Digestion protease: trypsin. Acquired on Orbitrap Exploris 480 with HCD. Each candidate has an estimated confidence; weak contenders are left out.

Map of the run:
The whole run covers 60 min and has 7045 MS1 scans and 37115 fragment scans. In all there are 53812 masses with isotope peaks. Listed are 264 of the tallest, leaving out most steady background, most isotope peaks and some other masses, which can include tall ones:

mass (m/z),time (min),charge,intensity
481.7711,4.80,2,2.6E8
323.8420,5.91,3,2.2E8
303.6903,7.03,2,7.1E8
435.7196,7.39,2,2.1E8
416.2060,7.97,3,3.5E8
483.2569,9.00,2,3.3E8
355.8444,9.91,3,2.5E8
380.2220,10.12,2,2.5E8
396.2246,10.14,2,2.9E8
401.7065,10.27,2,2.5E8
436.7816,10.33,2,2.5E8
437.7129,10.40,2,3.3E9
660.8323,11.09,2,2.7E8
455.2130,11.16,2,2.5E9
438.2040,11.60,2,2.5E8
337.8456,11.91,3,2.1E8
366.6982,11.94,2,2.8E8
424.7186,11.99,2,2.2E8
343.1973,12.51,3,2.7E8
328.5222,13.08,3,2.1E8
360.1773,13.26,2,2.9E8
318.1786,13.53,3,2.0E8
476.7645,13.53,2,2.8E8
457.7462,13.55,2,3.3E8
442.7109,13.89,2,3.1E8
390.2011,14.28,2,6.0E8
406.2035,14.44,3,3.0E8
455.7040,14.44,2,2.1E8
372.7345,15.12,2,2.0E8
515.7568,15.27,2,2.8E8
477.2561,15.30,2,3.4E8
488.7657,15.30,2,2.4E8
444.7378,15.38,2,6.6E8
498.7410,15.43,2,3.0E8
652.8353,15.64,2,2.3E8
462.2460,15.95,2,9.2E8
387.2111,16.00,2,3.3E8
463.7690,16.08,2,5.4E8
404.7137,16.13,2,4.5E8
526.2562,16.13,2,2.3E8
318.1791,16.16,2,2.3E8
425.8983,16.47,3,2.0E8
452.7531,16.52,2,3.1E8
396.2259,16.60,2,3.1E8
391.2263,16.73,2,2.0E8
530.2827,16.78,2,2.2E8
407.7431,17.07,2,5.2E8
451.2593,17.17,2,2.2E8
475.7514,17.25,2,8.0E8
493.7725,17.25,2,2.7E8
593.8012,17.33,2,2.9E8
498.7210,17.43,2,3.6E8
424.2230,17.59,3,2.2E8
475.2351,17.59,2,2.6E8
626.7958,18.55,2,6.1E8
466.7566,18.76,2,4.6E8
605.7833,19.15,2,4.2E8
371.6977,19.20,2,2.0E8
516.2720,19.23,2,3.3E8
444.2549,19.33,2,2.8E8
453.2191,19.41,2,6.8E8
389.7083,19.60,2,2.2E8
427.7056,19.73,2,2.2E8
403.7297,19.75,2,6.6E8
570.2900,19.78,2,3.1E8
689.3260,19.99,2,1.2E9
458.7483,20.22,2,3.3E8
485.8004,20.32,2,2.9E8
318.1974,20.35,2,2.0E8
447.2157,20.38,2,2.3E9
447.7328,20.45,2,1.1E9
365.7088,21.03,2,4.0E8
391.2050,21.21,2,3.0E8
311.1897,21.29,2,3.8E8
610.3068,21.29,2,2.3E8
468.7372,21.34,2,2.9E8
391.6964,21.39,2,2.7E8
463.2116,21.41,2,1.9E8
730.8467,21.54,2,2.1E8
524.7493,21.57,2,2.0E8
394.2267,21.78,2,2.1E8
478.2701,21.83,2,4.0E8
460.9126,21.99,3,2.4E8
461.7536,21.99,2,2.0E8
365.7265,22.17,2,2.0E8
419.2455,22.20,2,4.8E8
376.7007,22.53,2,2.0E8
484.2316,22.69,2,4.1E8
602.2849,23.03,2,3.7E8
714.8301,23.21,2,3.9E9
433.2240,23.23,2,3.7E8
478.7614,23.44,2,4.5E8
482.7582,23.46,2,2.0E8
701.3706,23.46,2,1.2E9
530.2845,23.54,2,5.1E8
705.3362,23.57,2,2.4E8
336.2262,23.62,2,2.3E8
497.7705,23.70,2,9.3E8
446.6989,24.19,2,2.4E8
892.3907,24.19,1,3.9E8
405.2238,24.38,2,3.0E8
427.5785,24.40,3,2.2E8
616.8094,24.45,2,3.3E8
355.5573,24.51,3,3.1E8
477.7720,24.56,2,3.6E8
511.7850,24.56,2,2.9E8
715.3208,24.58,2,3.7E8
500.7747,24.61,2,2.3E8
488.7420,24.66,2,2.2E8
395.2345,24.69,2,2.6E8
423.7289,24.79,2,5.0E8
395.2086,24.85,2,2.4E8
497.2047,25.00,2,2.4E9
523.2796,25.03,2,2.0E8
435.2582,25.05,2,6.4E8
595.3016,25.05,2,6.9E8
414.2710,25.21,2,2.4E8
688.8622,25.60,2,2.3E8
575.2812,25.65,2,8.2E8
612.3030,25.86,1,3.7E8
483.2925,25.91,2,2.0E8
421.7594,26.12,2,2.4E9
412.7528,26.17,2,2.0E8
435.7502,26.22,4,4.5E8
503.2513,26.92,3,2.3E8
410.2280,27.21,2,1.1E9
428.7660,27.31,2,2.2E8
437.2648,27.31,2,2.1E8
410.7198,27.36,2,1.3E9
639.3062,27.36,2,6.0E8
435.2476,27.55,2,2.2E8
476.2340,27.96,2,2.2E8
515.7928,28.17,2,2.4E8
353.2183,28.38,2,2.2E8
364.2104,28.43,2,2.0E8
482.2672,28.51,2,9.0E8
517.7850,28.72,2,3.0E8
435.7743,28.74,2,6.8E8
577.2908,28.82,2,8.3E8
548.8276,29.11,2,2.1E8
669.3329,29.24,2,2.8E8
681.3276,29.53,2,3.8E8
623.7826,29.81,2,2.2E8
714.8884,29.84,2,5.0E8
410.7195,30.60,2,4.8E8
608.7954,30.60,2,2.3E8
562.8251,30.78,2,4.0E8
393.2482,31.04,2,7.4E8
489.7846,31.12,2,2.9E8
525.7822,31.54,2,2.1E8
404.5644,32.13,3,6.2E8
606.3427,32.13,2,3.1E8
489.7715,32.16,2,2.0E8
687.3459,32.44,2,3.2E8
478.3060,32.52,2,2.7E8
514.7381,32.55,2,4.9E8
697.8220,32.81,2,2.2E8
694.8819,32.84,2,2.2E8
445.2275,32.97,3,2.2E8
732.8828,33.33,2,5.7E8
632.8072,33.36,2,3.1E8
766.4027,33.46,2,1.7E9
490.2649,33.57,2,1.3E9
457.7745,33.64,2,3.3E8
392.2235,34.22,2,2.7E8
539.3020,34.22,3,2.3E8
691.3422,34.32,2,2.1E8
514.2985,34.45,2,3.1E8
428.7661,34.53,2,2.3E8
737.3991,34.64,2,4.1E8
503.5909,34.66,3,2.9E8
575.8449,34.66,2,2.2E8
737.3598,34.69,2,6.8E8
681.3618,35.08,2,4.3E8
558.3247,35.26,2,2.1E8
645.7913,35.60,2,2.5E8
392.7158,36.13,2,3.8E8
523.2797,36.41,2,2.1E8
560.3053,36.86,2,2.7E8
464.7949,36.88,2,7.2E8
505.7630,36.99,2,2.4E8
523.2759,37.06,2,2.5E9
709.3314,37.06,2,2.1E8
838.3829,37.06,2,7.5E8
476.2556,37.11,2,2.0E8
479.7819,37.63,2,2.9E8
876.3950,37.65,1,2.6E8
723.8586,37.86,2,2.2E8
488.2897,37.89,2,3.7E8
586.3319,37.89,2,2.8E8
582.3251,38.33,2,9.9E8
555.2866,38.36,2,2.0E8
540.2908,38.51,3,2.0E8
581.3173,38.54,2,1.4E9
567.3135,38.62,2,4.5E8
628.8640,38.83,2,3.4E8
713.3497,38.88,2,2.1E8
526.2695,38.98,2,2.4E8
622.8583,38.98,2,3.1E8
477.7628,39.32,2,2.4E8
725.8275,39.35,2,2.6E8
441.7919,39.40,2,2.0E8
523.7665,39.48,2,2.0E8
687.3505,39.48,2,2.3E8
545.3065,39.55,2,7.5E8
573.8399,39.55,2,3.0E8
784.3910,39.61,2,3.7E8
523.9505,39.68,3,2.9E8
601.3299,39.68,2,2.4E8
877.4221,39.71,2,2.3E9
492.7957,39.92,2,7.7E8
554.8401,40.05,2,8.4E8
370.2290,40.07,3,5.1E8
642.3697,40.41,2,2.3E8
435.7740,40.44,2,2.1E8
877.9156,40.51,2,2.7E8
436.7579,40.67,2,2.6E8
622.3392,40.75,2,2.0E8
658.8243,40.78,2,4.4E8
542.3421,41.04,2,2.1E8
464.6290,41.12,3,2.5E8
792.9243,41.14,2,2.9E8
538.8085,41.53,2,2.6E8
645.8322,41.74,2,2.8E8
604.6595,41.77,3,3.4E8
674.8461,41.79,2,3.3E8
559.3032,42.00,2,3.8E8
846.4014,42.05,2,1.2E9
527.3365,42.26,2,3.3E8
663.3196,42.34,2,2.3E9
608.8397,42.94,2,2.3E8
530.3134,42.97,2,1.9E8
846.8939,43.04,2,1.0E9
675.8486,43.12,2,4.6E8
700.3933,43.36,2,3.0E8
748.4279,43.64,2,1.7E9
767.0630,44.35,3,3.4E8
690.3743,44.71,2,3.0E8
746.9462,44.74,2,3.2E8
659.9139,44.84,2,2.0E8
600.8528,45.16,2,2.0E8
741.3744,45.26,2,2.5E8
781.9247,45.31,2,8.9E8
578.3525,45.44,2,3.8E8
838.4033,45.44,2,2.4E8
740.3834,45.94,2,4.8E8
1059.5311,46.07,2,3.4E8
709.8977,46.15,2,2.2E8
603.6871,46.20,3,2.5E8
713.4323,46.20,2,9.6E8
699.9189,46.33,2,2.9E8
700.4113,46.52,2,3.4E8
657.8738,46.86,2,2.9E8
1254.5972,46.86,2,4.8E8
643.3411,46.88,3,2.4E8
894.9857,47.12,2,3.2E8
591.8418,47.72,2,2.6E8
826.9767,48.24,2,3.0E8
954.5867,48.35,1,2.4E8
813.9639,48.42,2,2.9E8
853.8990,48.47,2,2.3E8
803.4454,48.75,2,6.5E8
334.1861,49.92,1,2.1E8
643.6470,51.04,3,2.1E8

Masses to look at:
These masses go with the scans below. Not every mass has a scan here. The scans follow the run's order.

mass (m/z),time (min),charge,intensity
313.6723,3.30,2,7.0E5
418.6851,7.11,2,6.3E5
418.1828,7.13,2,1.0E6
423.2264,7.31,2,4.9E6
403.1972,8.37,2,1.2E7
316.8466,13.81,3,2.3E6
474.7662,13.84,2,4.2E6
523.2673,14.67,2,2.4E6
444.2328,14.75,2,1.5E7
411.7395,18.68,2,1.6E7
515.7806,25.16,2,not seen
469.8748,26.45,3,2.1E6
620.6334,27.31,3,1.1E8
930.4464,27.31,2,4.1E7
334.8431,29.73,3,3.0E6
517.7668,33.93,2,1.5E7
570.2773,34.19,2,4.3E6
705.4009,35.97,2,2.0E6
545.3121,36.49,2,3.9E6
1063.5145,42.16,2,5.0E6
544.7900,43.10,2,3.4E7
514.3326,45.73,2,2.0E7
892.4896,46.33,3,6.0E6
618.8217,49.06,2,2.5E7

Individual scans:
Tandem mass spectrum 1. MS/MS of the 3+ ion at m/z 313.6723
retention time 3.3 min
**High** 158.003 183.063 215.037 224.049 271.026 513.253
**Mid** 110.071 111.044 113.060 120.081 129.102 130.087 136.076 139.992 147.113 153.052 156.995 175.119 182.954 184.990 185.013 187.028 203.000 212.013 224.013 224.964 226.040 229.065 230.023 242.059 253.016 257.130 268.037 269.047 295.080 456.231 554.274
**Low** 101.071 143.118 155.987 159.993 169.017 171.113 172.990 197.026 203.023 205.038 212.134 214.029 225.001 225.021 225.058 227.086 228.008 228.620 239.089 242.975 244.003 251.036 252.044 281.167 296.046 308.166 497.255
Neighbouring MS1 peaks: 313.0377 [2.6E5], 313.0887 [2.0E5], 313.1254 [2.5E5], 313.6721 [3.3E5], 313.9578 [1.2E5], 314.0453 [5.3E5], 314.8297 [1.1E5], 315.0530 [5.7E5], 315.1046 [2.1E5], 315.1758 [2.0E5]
Putative IDs: no confident match

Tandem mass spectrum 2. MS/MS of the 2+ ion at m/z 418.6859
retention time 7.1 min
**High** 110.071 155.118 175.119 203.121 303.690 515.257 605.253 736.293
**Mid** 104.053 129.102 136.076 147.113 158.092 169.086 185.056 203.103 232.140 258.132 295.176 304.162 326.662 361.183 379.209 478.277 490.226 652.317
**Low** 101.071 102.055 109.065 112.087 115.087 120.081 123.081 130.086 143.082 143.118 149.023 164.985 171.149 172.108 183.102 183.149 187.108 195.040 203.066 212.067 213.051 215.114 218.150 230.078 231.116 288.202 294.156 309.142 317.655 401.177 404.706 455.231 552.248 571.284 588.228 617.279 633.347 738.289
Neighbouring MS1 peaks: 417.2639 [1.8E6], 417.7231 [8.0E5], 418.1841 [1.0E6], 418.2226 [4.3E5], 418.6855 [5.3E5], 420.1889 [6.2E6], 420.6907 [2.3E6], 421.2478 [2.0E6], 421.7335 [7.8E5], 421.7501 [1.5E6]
Putative IDs:
1. VMDEEGR selected as M+1 [99%]
Labelled peaks: y1+ 175.119, y2+ 232.140, y3+ 361.183, y4+ 490.226, y5+ 605.253, y6+ 736.293, b2+ 231.116, y1-NH3+ 158.092, y2-NH3+ 215.114, y5-NH3+ 588.228, a2+ 203.121, imm. E 102.055, imm. M 104.053, imm. R-NH3 112.087

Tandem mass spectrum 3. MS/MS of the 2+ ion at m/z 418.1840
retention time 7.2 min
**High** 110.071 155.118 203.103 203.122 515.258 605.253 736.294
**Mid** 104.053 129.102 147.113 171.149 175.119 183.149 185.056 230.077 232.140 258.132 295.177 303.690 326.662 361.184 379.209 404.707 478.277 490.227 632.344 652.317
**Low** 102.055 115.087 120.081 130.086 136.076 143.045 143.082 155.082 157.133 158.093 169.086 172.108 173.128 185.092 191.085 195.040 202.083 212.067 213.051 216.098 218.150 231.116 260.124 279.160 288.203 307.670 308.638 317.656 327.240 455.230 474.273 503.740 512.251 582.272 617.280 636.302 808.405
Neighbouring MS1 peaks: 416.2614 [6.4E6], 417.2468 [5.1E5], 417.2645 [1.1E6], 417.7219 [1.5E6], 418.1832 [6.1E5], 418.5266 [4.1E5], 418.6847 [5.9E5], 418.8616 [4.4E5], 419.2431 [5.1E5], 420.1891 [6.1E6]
Putative IDs:
1. VMDEEGR [99%]
Labelled peaks: y1+ 175.119, y2+ 232.140, y3+ 361.184, y4+ 490.227, y5+ 605.253, y6+ 736.294, b2+ 231.116, y1-NH3+ 158.093, a2+ 203.122, imm. E 102.055, imm. M 104.053

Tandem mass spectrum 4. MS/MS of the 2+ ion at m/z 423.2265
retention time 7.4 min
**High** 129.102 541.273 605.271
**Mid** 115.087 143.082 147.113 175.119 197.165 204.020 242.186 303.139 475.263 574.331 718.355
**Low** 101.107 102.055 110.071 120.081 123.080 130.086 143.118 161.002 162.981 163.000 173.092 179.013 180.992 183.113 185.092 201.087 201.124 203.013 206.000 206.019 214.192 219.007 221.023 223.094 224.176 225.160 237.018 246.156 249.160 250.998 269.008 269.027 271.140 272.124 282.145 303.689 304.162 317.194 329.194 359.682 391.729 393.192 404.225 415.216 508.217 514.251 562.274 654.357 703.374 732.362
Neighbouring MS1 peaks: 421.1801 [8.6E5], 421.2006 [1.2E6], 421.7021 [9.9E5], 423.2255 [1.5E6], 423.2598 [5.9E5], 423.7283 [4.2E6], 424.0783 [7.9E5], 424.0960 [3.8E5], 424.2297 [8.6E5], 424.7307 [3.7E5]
Putative IDs:
1. AAQ[+0.9840]VASAAR [99%]
Labelled peaks: y1+ 175.119, y2+ 246.156, y3+ 317.194, y4+ 404.225, y5+ 475.263, y6+ 574.331, y7+ 703.374, b2+ 143.082, b3+ 272.124, a2+ 115.087

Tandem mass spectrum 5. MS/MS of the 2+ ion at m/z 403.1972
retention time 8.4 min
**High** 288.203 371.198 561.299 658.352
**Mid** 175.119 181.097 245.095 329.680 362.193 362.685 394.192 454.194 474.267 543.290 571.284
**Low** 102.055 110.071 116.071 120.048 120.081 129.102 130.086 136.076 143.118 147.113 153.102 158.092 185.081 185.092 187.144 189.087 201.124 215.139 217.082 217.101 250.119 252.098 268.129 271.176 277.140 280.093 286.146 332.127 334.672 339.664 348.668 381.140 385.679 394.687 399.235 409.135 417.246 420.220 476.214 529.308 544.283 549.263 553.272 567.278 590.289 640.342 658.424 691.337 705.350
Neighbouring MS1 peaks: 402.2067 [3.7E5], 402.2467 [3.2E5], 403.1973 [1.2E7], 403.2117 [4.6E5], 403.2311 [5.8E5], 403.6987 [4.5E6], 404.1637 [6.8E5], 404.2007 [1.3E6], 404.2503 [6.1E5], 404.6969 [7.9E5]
Putative IDs:
1. M[+15.9949]PSGEIR [99%]
Labelled peaks: y1+ 175.119, y2+ 288.203, y3+ 417.246, y4+ 474.267, y5+ 561.299, y6+ 658.352, y6++ 329.680, b2+ 245.095, b3+ 332.127, y1-NH3+ 158.092, y2-NH3+ 271.176, y3-H2O+ 399.235, y5-H2O+ 543.290, y6-H2O+ 640.342, b2-CH4SO+ 181.097, b3-CH4SO+ 268.129, b5-CH4SO+ 454.194, b6-CH4SO+ 567.278, a1+ 120.048, a2+ 217.101, precursor-CH4SO++ 371.198, precursor-H2O++ 394.192, precursor-NH3++ 394.687, internal PS 185.092, imm. E 102.055

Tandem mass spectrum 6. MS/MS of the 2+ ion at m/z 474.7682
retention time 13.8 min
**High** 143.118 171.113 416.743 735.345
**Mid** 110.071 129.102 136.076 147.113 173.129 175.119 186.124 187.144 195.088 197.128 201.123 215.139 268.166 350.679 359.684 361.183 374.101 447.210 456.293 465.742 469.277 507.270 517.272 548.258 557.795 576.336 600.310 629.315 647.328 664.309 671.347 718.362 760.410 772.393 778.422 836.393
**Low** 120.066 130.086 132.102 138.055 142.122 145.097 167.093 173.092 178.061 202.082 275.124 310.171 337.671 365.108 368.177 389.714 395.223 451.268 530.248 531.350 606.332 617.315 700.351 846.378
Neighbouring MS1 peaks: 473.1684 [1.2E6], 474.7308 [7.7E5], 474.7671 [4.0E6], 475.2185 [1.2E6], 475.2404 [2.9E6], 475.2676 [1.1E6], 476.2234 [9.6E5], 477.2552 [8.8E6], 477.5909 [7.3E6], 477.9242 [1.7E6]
Putative IDs:
1. AVTAHHTVL [99%]
Labelled peaks: y1+ 132.102, y4+ 469.277, y5+ 606.332, y7+ 778.422, y7++ 389.714, b2+ 171.113, b6+ 617.315, b7+ 718.362, b7++ 359.684, y4-H2O+ 451.268, y7-H2O+ 760.410, b7-H2O+ 700.351, b7-H2O++ 350.679, a2+ 143.118, internal TAHH 447.210, imm. H 110.071

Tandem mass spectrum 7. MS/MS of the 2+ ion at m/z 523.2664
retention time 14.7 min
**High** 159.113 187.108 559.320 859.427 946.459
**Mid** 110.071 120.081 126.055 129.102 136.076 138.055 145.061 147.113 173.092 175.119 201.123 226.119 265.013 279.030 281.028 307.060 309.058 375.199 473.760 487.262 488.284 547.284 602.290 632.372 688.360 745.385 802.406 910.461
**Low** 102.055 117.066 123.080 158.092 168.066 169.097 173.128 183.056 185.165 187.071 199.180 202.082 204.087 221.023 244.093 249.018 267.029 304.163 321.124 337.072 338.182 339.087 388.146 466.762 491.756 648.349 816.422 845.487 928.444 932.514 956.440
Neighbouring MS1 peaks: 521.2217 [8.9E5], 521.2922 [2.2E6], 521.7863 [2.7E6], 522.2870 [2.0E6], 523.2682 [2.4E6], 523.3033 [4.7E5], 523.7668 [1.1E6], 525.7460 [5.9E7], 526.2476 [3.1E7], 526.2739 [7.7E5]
Putative IDs:
1. VSGGGEALAER [99%]
Labelled peaks: y1+ 175.119, y2+ 304.163, y3+ 375.199, y4+ 488.284, y5+ 559.320, y6+ 688.360, y7+ 745.385, y8+ 802.406, y9+ 859.427, y10+ 946.459, b2+ 187.108, y1-NH3+ 158.092, y10-H2O+ 928.444, b2-H2O+ 169.097, b3-H2O+ 226.119, a2+ 159.113, internal SG-CO 117.066, internal SG 145.061, internal GE 187.071, internal SGG 202.082, internal GGE 244.093, imm. E 102.055

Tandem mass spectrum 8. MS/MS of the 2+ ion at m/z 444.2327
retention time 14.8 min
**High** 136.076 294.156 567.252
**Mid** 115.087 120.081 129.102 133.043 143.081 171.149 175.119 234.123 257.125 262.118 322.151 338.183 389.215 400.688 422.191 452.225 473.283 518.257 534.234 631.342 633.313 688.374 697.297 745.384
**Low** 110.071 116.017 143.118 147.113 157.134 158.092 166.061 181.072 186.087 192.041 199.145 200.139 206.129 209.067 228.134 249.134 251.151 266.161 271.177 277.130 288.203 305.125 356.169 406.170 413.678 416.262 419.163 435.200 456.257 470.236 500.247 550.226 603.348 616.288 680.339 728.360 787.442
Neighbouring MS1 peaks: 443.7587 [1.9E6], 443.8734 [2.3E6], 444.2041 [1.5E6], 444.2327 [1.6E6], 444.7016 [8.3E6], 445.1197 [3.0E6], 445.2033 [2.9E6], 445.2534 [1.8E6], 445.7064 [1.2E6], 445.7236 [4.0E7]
Putative IDs:
1. AANIEVDR [99%]
Labelled peaks: y1+ 175.119, y3+ 389.215, y4+ 518.257, y5+ 631.342, y6+ 745.384, b2+ 143.081, b3+ 257.125, y1-NH3+ 158.092, y4-H2O+ 500.247, y6-NH3+ 728.360, a2+ 115.087
Probable second peptide in the scan: M[+15.9949]RTEYC[+57.0215]GQLR (3+), giving y2+ 288.203, y3+ 416.262, y4+ 473.283, b4+ 534.234, y5+ 633.313, b5+ 697.297

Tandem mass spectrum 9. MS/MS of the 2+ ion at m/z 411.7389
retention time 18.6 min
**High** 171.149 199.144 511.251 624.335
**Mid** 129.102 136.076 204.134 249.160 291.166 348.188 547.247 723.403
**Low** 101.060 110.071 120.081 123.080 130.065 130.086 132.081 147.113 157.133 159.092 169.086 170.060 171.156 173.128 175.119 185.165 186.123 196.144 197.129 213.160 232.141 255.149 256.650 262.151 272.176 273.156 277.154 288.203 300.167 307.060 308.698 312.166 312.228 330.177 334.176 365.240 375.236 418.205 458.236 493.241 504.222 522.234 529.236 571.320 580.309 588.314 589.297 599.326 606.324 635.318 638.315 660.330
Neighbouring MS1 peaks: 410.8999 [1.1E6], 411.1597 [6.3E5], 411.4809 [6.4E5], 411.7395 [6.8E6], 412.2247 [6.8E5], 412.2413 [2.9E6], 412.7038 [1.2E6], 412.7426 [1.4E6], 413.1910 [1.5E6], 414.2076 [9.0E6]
Putative IDs:
1. VVLYGSGK [99%]
Labelled peaks: y1+ 147.113, y2+ 204.134, y3+ 291.166, y4+ 348.188, y5+ 511.251, y6+ 624.335, y7+ 723.403, b2+ 199.144, b3+ 312.228, y1-H2O+ 129.102, y1-NH3+ 130.086, y2-H2O+ 186.123, y3-H2O+ 273.156, y4-H2O+ 330.177, y5-H2O+ 493.241, y6-H2O+ 606.324, a2+ 171.149, internal VL-CO 185.165, internal VL 213.160, internal LY-CO 249.160, internal LY 277.154, internal LYG 334.176, imm. Y 136.076

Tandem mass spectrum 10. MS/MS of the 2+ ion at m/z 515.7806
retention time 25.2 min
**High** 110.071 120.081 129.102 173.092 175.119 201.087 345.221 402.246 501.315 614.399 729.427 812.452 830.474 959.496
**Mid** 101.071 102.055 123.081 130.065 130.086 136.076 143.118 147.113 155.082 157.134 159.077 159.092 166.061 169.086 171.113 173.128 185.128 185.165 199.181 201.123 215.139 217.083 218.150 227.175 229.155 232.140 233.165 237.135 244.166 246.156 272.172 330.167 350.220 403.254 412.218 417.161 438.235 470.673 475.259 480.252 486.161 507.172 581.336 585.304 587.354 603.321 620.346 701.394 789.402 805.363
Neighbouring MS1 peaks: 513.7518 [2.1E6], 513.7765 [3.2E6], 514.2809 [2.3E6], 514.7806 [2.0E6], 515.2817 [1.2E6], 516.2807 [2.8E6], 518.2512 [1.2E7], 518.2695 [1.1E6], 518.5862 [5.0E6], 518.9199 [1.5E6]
Putative IDs:
1. AETDLVGVAR [99%]
Labelled peaks: y1+ 175.119, y2+ 246.156, y3+ 345.221, y4+ 402.246, y5+ 501.315, y6+ 614.399, y7+ 729.427, y8+ 830.474, b2+ 201.087, b4+ 417.161, a2+ 173.092, internal VA-CO 143.118, internal VA 171.113, internal TD 217.083, internal TDL 330.167, imm. E 102.055

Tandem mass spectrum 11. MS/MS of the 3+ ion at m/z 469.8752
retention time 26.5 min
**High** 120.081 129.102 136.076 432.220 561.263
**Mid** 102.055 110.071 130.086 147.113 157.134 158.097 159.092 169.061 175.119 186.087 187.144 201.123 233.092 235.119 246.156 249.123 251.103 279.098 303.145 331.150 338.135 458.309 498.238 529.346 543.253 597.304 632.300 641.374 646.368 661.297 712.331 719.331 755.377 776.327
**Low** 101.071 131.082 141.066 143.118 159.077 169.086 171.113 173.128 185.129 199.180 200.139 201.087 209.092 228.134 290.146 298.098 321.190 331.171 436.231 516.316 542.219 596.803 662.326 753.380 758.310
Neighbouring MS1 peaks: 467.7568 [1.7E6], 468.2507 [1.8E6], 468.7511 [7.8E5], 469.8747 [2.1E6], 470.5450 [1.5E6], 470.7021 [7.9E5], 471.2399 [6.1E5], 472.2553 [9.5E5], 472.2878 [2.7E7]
Putative IDs:
1. FPHC[+57.0215]FSAEGEAR [99%]
Labelled peaks: y1+ 175.119, y2+ 246.156, y4+ 432.220, y5+ 561.263, y6+ 632.300, y7+ 719.331, b4+ 542.219, y5-H2O+ 543.253, b6-H2O+ 758.310, imm. E 102.055, imm. H 110.071, imm. F 120.081

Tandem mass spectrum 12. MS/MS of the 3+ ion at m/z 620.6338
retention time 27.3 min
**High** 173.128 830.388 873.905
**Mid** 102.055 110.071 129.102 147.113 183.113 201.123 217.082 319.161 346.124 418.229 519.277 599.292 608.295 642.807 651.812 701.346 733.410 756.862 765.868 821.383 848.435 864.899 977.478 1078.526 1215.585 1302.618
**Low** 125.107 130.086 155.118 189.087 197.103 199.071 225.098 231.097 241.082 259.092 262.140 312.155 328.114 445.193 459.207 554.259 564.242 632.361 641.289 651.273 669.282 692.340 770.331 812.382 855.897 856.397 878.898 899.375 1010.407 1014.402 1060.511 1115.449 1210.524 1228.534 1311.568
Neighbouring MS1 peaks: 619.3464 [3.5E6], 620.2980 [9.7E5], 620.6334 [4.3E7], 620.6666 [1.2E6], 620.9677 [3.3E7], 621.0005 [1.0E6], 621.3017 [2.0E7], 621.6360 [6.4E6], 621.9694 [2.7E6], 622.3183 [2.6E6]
Putative IDs:
1. LSEEVSHTEDTITVGDK [99%]
Labelled peaks: y1+ 147.113, y2+ 262.140, y3+ 319.161, y4+ 418.229, y5+ 519.277, y6+ 632.361, y7+ 733.410, y8+ 848.435, y9+ 977.478, y10+ 1078.526, y11+ 1215.585, y11++ 608.295, y12+ 1302.618, y12++ 651.812, y13++ 701.346, y14++ 765.868, y15++ 830.388, y16++ 873.905, b2+ 201.123, b4+ 459.207, b10++ 564.242, b11+ 1228.534, y1-H2O+ 129.102, y1-NH3+ 130.086, y10-H2O+ 1060.511, y11-H2O++ 599.292, y12-H2O++ 642.807, y13-H2O++ 692.340, y14-H2O++ 756.862, y15-H2O++ 821.383, y16-H2O++ 864.899, b2-H2O+ 183.113, b3-H2O+ 312.155, b11-H2O+ 1210.524, a2+ 173.128, internal SE-CO 189.087, internal SH-CO 197.103, internal SE-H2O 199.071, internal SE 217.082, internal SH 225.098, internal TE 231.097, internal EE-H2O 241.082, internal EE 259.092, internal SEE-H2O 328.114, internal SEE 346.124, internal SEEV 445.193, imm. E 102.055, imm. H 110.071

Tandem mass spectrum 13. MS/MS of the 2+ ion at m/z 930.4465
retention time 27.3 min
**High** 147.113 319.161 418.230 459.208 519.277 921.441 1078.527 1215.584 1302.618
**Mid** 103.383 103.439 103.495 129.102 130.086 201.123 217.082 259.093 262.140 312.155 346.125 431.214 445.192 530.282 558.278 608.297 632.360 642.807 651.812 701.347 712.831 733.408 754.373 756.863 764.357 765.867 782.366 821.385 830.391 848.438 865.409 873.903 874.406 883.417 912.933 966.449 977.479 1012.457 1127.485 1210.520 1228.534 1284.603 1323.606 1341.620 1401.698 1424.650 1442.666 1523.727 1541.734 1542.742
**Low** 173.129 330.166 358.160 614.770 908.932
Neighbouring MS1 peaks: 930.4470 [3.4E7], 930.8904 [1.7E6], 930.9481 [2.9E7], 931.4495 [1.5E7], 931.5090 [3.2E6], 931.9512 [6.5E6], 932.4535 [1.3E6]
The same neutral mass as scan 12, in a different charge state and at about the same time. Recurring here: scan 12's y11+, y11++, y12+, y12++, y13++, y14++, y15++ and y16++.
Putative IDs:
1. LSEEVSHTEDTITVGDK [99%]
Labelled peaks: y1+ 147.113, y2+ 262.140, y3+ 319.161, y4+ 418.230, y5+ 519.277, y6+ 632.360, y7+ 733.408, y8+ 848.438, y9+ 977.479, y10+ 1078.527, y11+ 1215.584, y11++ 608.297, y12+ 1302.618, y12++ 651.812, y13+ 1401.698, y13++ 701.347, y14++ 765.867, y15++ 830.391, y16++ 873.903, b2+ 201.123, b3+ 330.166, b4+ 459.208, b5+ 558.278, b7+ 782.366, b8+ 883.417, b9+ 1012.457, b10+ 1127.485, b11+ 1228.534, b11++ 614.770, b12+ 1341.620, b13+ 1442.666, b14+ 1541.734, y1-H2O+ 129.102, y1-NH3+ 130.086, y12-H2O+ 1284.603, y12-H2O++ 642.807, y14-H2O++ 756.863, y15-H2O++ 821.385, b3-H2O+ 312.155, b7-H2O+ 764.357, b8-H2O+ 865.409, b11-H2O+ 1210.520, b12-H2O+ 1323.606, b13-H2O+ 1424.650, b13-H2O++ 712.831, b14-H2O+ 1523.727, a2+ 173.129, a4+ 431.214, a5+ 530.282, a7+ 754.373, precursor-H2O++ 921.441, internal SE 217.082, internal EE 259.093, internal SEE 346.125, internal EEV 358.160, internal SEEV 445.192, y16++ 13C 874.406, b14+ 13C 1542.742

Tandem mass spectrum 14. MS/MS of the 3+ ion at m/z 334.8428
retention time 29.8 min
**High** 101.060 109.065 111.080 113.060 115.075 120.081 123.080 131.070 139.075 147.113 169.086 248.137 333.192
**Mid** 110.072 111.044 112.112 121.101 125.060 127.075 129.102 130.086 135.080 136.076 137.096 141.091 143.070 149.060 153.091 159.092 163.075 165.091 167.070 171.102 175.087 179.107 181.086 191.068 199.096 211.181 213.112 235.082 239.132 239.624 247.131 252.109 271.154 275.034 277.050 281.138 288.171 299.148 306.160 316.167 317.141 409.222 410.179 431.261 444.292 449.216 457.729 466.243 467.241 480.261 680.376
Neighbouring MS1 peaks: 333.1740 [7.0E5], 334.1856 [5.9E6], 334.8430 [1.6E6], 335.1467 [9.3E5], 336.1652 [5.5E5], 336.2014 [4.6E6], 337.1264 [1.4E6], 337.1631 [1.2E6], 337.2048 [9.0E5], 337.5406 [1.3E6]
Putative IDs:
1. ANHSLFWK [99%]
Labelled peaks: y1+ 147.113, y2+ 333.192, y3+ 480.261, y5+ 680.376, y6++ 409.222, y7++ 466.243, b4+ 410.179, y1-H2O+ 129.102, y1-NH3+ 130.086, y2-NH3+ 316.167, y7-NH3++ 457.729, imm. H 110.072, imm. F 120.081, imm. W 159.092

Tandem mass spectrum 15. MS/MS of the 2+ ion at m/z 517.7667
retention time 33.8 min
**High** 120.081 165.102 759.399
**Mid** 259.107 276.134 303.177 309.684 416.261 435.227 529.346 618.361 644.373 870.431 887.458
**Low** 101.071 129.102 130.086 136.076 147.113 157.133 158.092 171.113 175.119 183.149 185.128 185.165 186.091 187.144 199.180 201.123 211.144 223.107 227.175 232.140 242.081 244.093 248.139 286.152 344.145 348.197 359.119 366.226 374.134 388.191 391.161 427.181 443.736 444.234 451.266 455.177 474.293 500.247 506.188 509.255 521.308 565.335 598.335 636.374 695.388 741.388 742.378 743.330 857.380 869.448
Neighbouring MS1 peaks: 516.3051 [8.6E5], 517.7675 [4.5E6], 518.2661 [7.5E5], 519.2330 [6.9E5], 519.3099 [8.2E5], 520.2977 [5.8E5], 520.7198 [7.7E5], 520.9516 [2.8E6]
Putative IDs:
1. FQDDILAGR [99%]
Labelled peaks: y1+ 175.119, y2+ 232.140, y3+ 303.177, y4+ 416.261, y5+ 529.346, y6+ 644.373, y7+ 759.399, y8+ 887.458, y8++ 444.234, b2+ 276.134, b3+ 391.161, b4+ 506.188, y1-NH3+ 158.092, y3-NH3+ 286.152, y7-H2O+ 741.388, y7-NH3+ 742.378, y8-H2O+ 869.448, y8-NH3+ 870.431, y8-H2O++ 435.227, b2-NH3+ 259.107, b3-NH3+ 374.134, a2+ 248.139, precursor-NH3++ 509.255, internal LA-CO 157.133, internal LA 185.128, internal IL-CO 199.180, internal IL 227.175, internal QD 244.093, internal DDI 344.145, internal QDD 359.119, imm. Q 101.071, imm. F 120.081

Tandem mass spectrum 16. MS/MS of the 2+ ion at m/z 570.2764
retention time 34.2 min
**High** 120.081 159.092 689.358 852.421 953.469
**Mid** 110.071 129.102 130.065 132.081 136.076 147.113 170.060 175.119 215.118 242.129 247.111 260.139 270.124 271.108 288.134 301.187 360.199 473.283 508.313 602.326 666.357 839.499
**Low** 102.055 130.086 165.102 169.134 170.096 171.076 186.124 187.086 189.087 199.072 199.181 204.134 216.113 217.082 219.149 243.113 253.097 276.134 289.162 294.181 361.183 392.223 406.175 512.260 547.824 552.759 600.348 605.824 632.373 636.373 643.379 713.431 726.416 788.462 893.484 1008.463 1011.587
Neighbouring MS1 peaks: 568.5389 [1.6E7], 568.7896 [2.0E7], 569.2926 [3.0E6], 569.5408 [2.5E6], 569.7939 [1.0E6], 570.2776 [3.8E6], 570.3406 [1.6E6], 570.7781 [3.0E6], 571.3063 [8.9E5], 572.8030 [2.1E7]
Putative IDs:
1. WTYSEIANR [99%]
Labelled peaks: y1+ 175.119, y2+ 289.162, y3+ 360.199, y4+ 473.283, y5+ 602.326, y6+ 689.358, y7+ 852.421, y8+ 953.469, b2+ 288.134, b2-H2O+ 270.124, a2+ 260.139, internal SE-CO 189.087, internal SE-H2O 199.072, internal SE 217.082, imm. E 102.055, imm. Y 136.076, imm. W 159.092

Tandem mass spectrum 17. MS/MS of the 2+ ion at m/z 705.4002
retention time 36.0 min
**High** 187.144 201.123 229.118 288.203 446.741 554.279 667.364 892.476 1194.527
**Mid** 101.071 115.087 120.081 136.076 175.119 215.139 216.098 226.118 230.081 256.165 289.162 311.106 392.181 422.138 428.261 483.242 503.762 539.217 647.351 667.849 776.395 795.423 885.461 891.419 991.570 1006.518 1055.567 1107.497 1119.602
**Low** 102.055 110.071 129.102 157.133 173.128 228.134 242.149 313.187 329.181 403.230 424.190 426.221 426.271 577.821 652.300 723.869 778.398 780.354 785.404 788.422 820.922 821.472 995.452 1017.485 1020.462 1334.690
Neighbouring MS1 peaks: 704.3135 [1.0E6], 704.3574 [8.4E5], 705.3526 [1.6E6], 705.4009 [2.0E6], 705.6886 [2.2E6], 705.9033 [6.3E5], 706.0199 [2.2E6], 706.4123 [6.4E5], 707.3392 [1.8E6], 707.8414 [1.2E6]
Putative IDs:
1. VGVVGIGGLGHM[+15.9949]GIK [60%]
Labelled peaks: y9+ 885.461, y11+ 1055.567, y12++ 577.821, b3+ 256.165, y11-CH4SO+ 991.570, y14-NH3++ 647.351, a2+ 129.102, imm. H 110.071
Probable second peptide in the scan: VEYM[+15.9949]LQSQINPQLAGHGGR (3+), giving y1+ 175.119, b2+ 229.118, y3+ 289.162, b3+ 392.181, y4+ 426.221, y5+ 483.242, b4+ 539.217, y6+ 554.279, b5+ 652.300, y7+ 667.364, y8+ 795.423, y9+ 892.476, b8+ 995.452, y10+ 1006.518, y11+ 1119.602, y13+ 1334.690

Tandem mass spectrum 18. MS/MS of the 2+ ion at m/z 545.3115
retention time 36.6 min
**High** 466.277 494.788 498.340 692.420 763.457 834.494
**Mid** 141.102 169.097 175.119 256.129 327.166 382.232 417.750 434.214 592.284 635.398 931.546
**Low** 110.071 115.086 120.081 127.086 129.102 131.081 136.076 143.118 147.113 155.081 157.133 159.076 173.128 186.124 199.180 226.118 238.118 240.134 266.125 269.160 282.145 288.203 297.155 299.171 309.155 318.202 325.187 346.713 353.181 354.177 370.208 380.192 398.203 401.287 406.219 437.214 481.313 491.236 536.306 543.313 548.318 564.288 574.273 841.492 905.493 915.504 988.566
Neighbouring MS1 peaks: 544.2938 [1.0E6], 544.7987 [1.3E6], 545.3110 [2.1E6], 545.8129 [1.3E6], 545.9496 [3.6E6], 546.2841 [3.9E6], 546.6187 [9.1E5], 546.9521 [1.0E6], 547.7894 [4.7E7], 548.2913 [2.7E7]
Putative IDs:
1. TGPAAGHPLLR [99%]
Labelled peaks: y1+ 175.119, y2+ 288.203, y3+ 401.287, y4+ 498.340, y5+ 635.398, y5++ 318.202, y6+ 692.420, y6++ 346.713, y7+ 763.457, y7++ 382.232, y8+ 834.494, y8++ 417.750, y9+ 931.546, y9++ 466.277, y10+ 988.566, y10++ 494.788, b2+ 159.076, b3+ 256.129, b4+ 327.166, b5+ 398.203, b7+ 592.284, b10+ 915.504, y4-NH3+ 481.313, b3-H2O+ 238.118, b4-H2O+ 309.155, b5-H2O+ 380.192, b6-H2O+ 437.214, b7-H2O+ 574.273, a2+ 131.081, a4+ 299.171, a5+ 370.208, a7+ 564.288, precursor-H2O++ 536.306, internal GP-CO 127.086, internal PA-CO 141.102, internal GP 155.081, internal PA 169.097, internal GPA 226.118, internal PAA 240.134, internal AGH 266.125, internal GPAA 297.155, internal PAAGH 434.214, imm. H 110.071

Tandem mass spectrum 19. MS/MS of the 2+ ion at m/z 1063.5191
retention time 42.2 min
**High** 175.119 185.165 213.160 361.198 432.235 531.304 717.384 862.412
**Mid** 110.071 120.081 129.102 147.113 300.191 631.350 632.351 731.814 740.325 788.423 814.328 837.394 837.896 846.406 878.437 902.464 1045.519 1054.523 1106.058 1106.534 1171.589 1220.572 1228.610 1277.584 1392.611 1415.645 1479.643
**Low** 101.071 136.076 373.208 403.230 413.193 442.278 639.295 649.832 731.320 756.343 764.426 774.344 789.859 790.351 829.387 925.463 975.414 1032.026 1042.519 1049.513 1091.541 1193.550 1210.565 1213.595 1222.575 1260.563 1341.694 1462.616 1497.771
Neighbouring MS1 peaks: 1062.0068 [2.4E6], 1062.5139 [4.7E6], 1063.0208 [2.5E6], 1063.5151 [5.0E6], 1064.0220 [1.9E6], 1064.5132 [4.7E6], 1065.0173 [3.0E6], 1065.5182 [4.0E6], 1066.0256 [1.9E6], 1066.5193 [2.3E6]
Putative IDs: no peptide assigned

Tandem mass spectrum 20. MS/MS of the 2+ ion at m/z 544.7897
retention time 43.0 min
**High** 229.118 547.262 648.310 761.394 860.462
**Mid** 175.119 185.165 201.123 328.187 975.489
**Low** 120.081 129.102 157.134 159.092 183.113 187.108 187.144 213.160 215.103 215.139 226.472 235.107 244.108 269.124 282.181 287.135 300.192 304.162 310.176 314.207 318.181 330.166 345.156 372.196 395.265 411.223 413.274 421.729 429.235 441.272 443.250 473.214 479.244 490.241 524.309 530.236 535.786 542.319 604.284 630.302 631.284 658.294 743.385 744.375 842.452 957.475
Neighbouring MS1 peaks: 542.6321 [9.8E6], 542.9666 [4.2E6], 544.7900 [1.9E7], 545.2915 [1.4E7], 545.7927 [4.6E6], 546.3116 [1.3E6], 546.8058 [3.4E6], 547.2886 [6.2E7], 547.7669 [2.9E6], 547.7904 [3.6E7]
Putative IDs:
1. LDVLTGWER [99%]
Labelled peaks: y1+ 175.119, y2+ 304.162, y3+ 490.241, y4+ 547.262, y5+ 648.310, y6+ 761.394, y7+ 860.462, y8+ 975.489, b2+ 229.118, b3+ 328.187, b4+ 441.272, b5+ 542.319, y2-NH3+ 287.135, y3-NH3+ 473.214, y4-NH3+ 530.236, y5-H2O+ 630.302, y5-NH3+ 631.284, y6-H2O+ 743.385, y6-H2O++ 372.196, y7-H2O+ 842.452, y7-H2O++ 421.729, y8-H2O+ 957.475, y8-H2O++ 479.244, b3-H2O+ 310.176, b5-H2O+ 524.309, a2+ 201.123, a3+ 300.192, a4+ 413.274, precursor-H2O++ 535.786, internal VL-CO 185.165, internal DV-CO 187.108, internal LT-CO 187.144, internal VL 213.160, internal DV 215.103, internal LT 215.139, internal GW 244.108, internal VLT 314.207, internal TGW 345.156, internal DVLT 429.235, imm. W 159.092

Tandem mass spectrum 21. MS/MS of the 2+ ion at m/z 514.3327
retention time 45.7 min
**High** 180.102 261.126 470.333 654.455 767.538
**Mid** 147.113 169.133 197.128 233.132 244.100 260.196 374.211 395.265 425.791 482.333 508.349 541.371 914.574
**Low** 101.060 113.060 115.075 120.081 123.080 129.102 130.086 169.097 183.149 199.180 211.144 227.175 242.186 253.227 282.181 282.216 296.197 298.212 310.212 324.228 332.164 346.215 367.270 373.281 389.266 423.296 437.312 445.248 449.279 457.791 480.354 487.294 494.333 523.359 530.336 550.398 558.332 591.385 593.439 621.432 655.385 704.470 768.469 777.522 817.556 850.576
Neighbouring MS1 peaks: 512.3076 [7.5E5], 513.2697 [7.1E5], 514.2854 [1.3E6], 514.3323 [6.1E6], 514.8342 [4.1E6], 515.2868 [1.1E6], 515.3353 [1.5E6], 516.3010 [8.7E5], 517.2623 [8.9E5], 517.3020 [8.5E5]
Putative IDs:
1. LM[+15.9949]LLAPIIK [99%]
Labelled peaks: y1+ 147.113, y2+ 260.196, y3+ 373.281, y4+ 470.333, y5+ 541.371, y6+ 654.455, y7+ 767.538, y8+ 914.574, y8++ 457.791, b2+ 261.126, b3+ 374.211, b4+ 487.294, b5+ 558.332, b6+ 655.385, b7+ 768.469, y1-H2O+ 129.102, y1-NH3+ 130.086, y2-H2O+ 242.186, y8-CH4SO+ 850.576, y8-CH4SO++ 425.791, y8-NH3++ 449.279, b2-CH4SO+ 197.128, b3-CH4SO+ 310.212, b4-CH4SO+ 423.296, b5-CH4SO+ 494.333, b6-CH4SO+ 591.385, b7-CH4SO+ 704.470, b8-CH4SO+ 817.556, a2+ 233.132, a3+ 346.215, a5+ 530.336, precursor-CH4SO++ 482.333, internal AP 169.097, internal PI-CO 183.149, internal LL-CO 199.180, internal PI 211.144, internal LL 227.175, internal LAP 282.181, internal LLA 298.212, internal PII 324.228, internal LLAP 395.265, internal M[+15.9949]LLA 445.248

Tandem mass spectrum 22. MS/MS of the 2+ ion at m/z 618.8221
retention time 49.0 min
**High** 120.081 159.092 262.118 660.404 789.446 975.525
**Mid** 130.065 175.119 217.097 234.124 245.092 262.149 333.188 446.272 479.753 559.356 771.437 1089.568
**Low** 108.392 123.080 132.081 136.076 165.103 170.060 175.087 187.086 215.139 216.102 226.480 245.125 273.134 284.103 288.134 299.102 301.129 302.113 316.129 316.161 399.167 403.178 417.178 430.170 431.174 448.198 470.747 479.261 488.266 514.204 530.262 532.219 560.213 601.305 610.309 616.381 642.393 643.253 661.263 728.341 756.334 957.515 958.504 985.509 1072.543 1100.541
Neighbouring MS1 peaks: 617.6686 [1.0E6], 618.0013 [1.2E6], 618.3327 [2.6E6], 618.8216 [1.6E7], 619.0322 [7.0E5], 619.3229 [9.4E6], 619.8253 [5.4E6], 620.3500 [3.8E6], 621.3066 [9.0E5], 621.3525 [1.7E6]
Putative IDs:
1. FNWETLIASR [99%]
Labelled peaks: y1+ 175.119, y2+ 262.149, y3+ 333.188, y4+ 446.272, y5+ 559.356, y6+ 660.404, y7+ 789.446, y8+ 975.525, y8++ 488.266, y9+ 1089.568, b2+ 262.118, b3+ 448.198, y2-NH3+ 245.125, y3-NH3+ 316.161, y6-H2O+ 642.393, y7-H2O+ 771.437, y8-H2O+ 957.515, y8-NH3+ 958.504, y8-H2O++ 479.261, y8-NH3++ 479.753, y9-NH3+ 1072.543, b2-NH3+ 245.092, b3-NH3+ 431.174, b4-NH3+ 560.213, b5-NH3+ 661.263, a2+ 234.124, precursor-NH3++ 610.309, internal TL 215.139, internal NW-CO 273.134, internal WE-CO 288.134, internal NW 301.129, internal WE 316.129, internal WET-H2O 399.167, internal WET 417.178, internal NWE 430.170, internal WETL 530.262, imm. F 120.081, imm. W 159.092

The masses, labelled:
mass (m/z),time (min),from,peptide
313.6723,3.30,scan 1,unknown
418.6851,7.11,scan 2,VMDEEGR selected as M+1
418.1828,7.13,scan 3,VMDEEGR
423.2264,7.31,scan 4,AAQ[+0.9840]VASAAR
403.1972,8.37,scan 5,M[+15.9949]PSGEIR
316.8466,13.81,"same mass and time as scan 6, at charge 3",AVTAHHTVL
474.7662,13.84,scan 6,AVTAHHTVL
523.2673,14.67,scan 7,VSGGGEALAER
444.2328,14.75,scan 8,AANIEVDR
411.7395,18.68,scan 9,VVLYGSGK
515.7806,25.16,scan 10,AETDLVGVAR
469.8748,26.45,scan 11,FPHC[+57.0215]FSAEGEAR
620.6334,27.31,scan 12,LSEEVSHTEDTITVGDK
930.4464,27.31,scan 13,LSEEVSHTEDTITVGDK
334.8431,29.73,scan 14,ANHSLFWK
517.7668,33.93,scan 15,FQDDILAGR
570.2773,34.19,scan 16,WTYSEIANR
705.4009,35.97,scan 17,VGVVGIGGLGHM[+15.9949]GIK (uncertain)
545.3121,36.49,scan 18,TGPAAGHPLLR
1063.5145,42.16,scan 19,unknown
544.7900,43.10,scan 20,LDVLTGWER
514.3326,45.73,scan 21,LM[+15.9949]LLAPIIK
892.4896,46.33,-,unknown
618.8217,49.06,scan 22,FNWETLIASR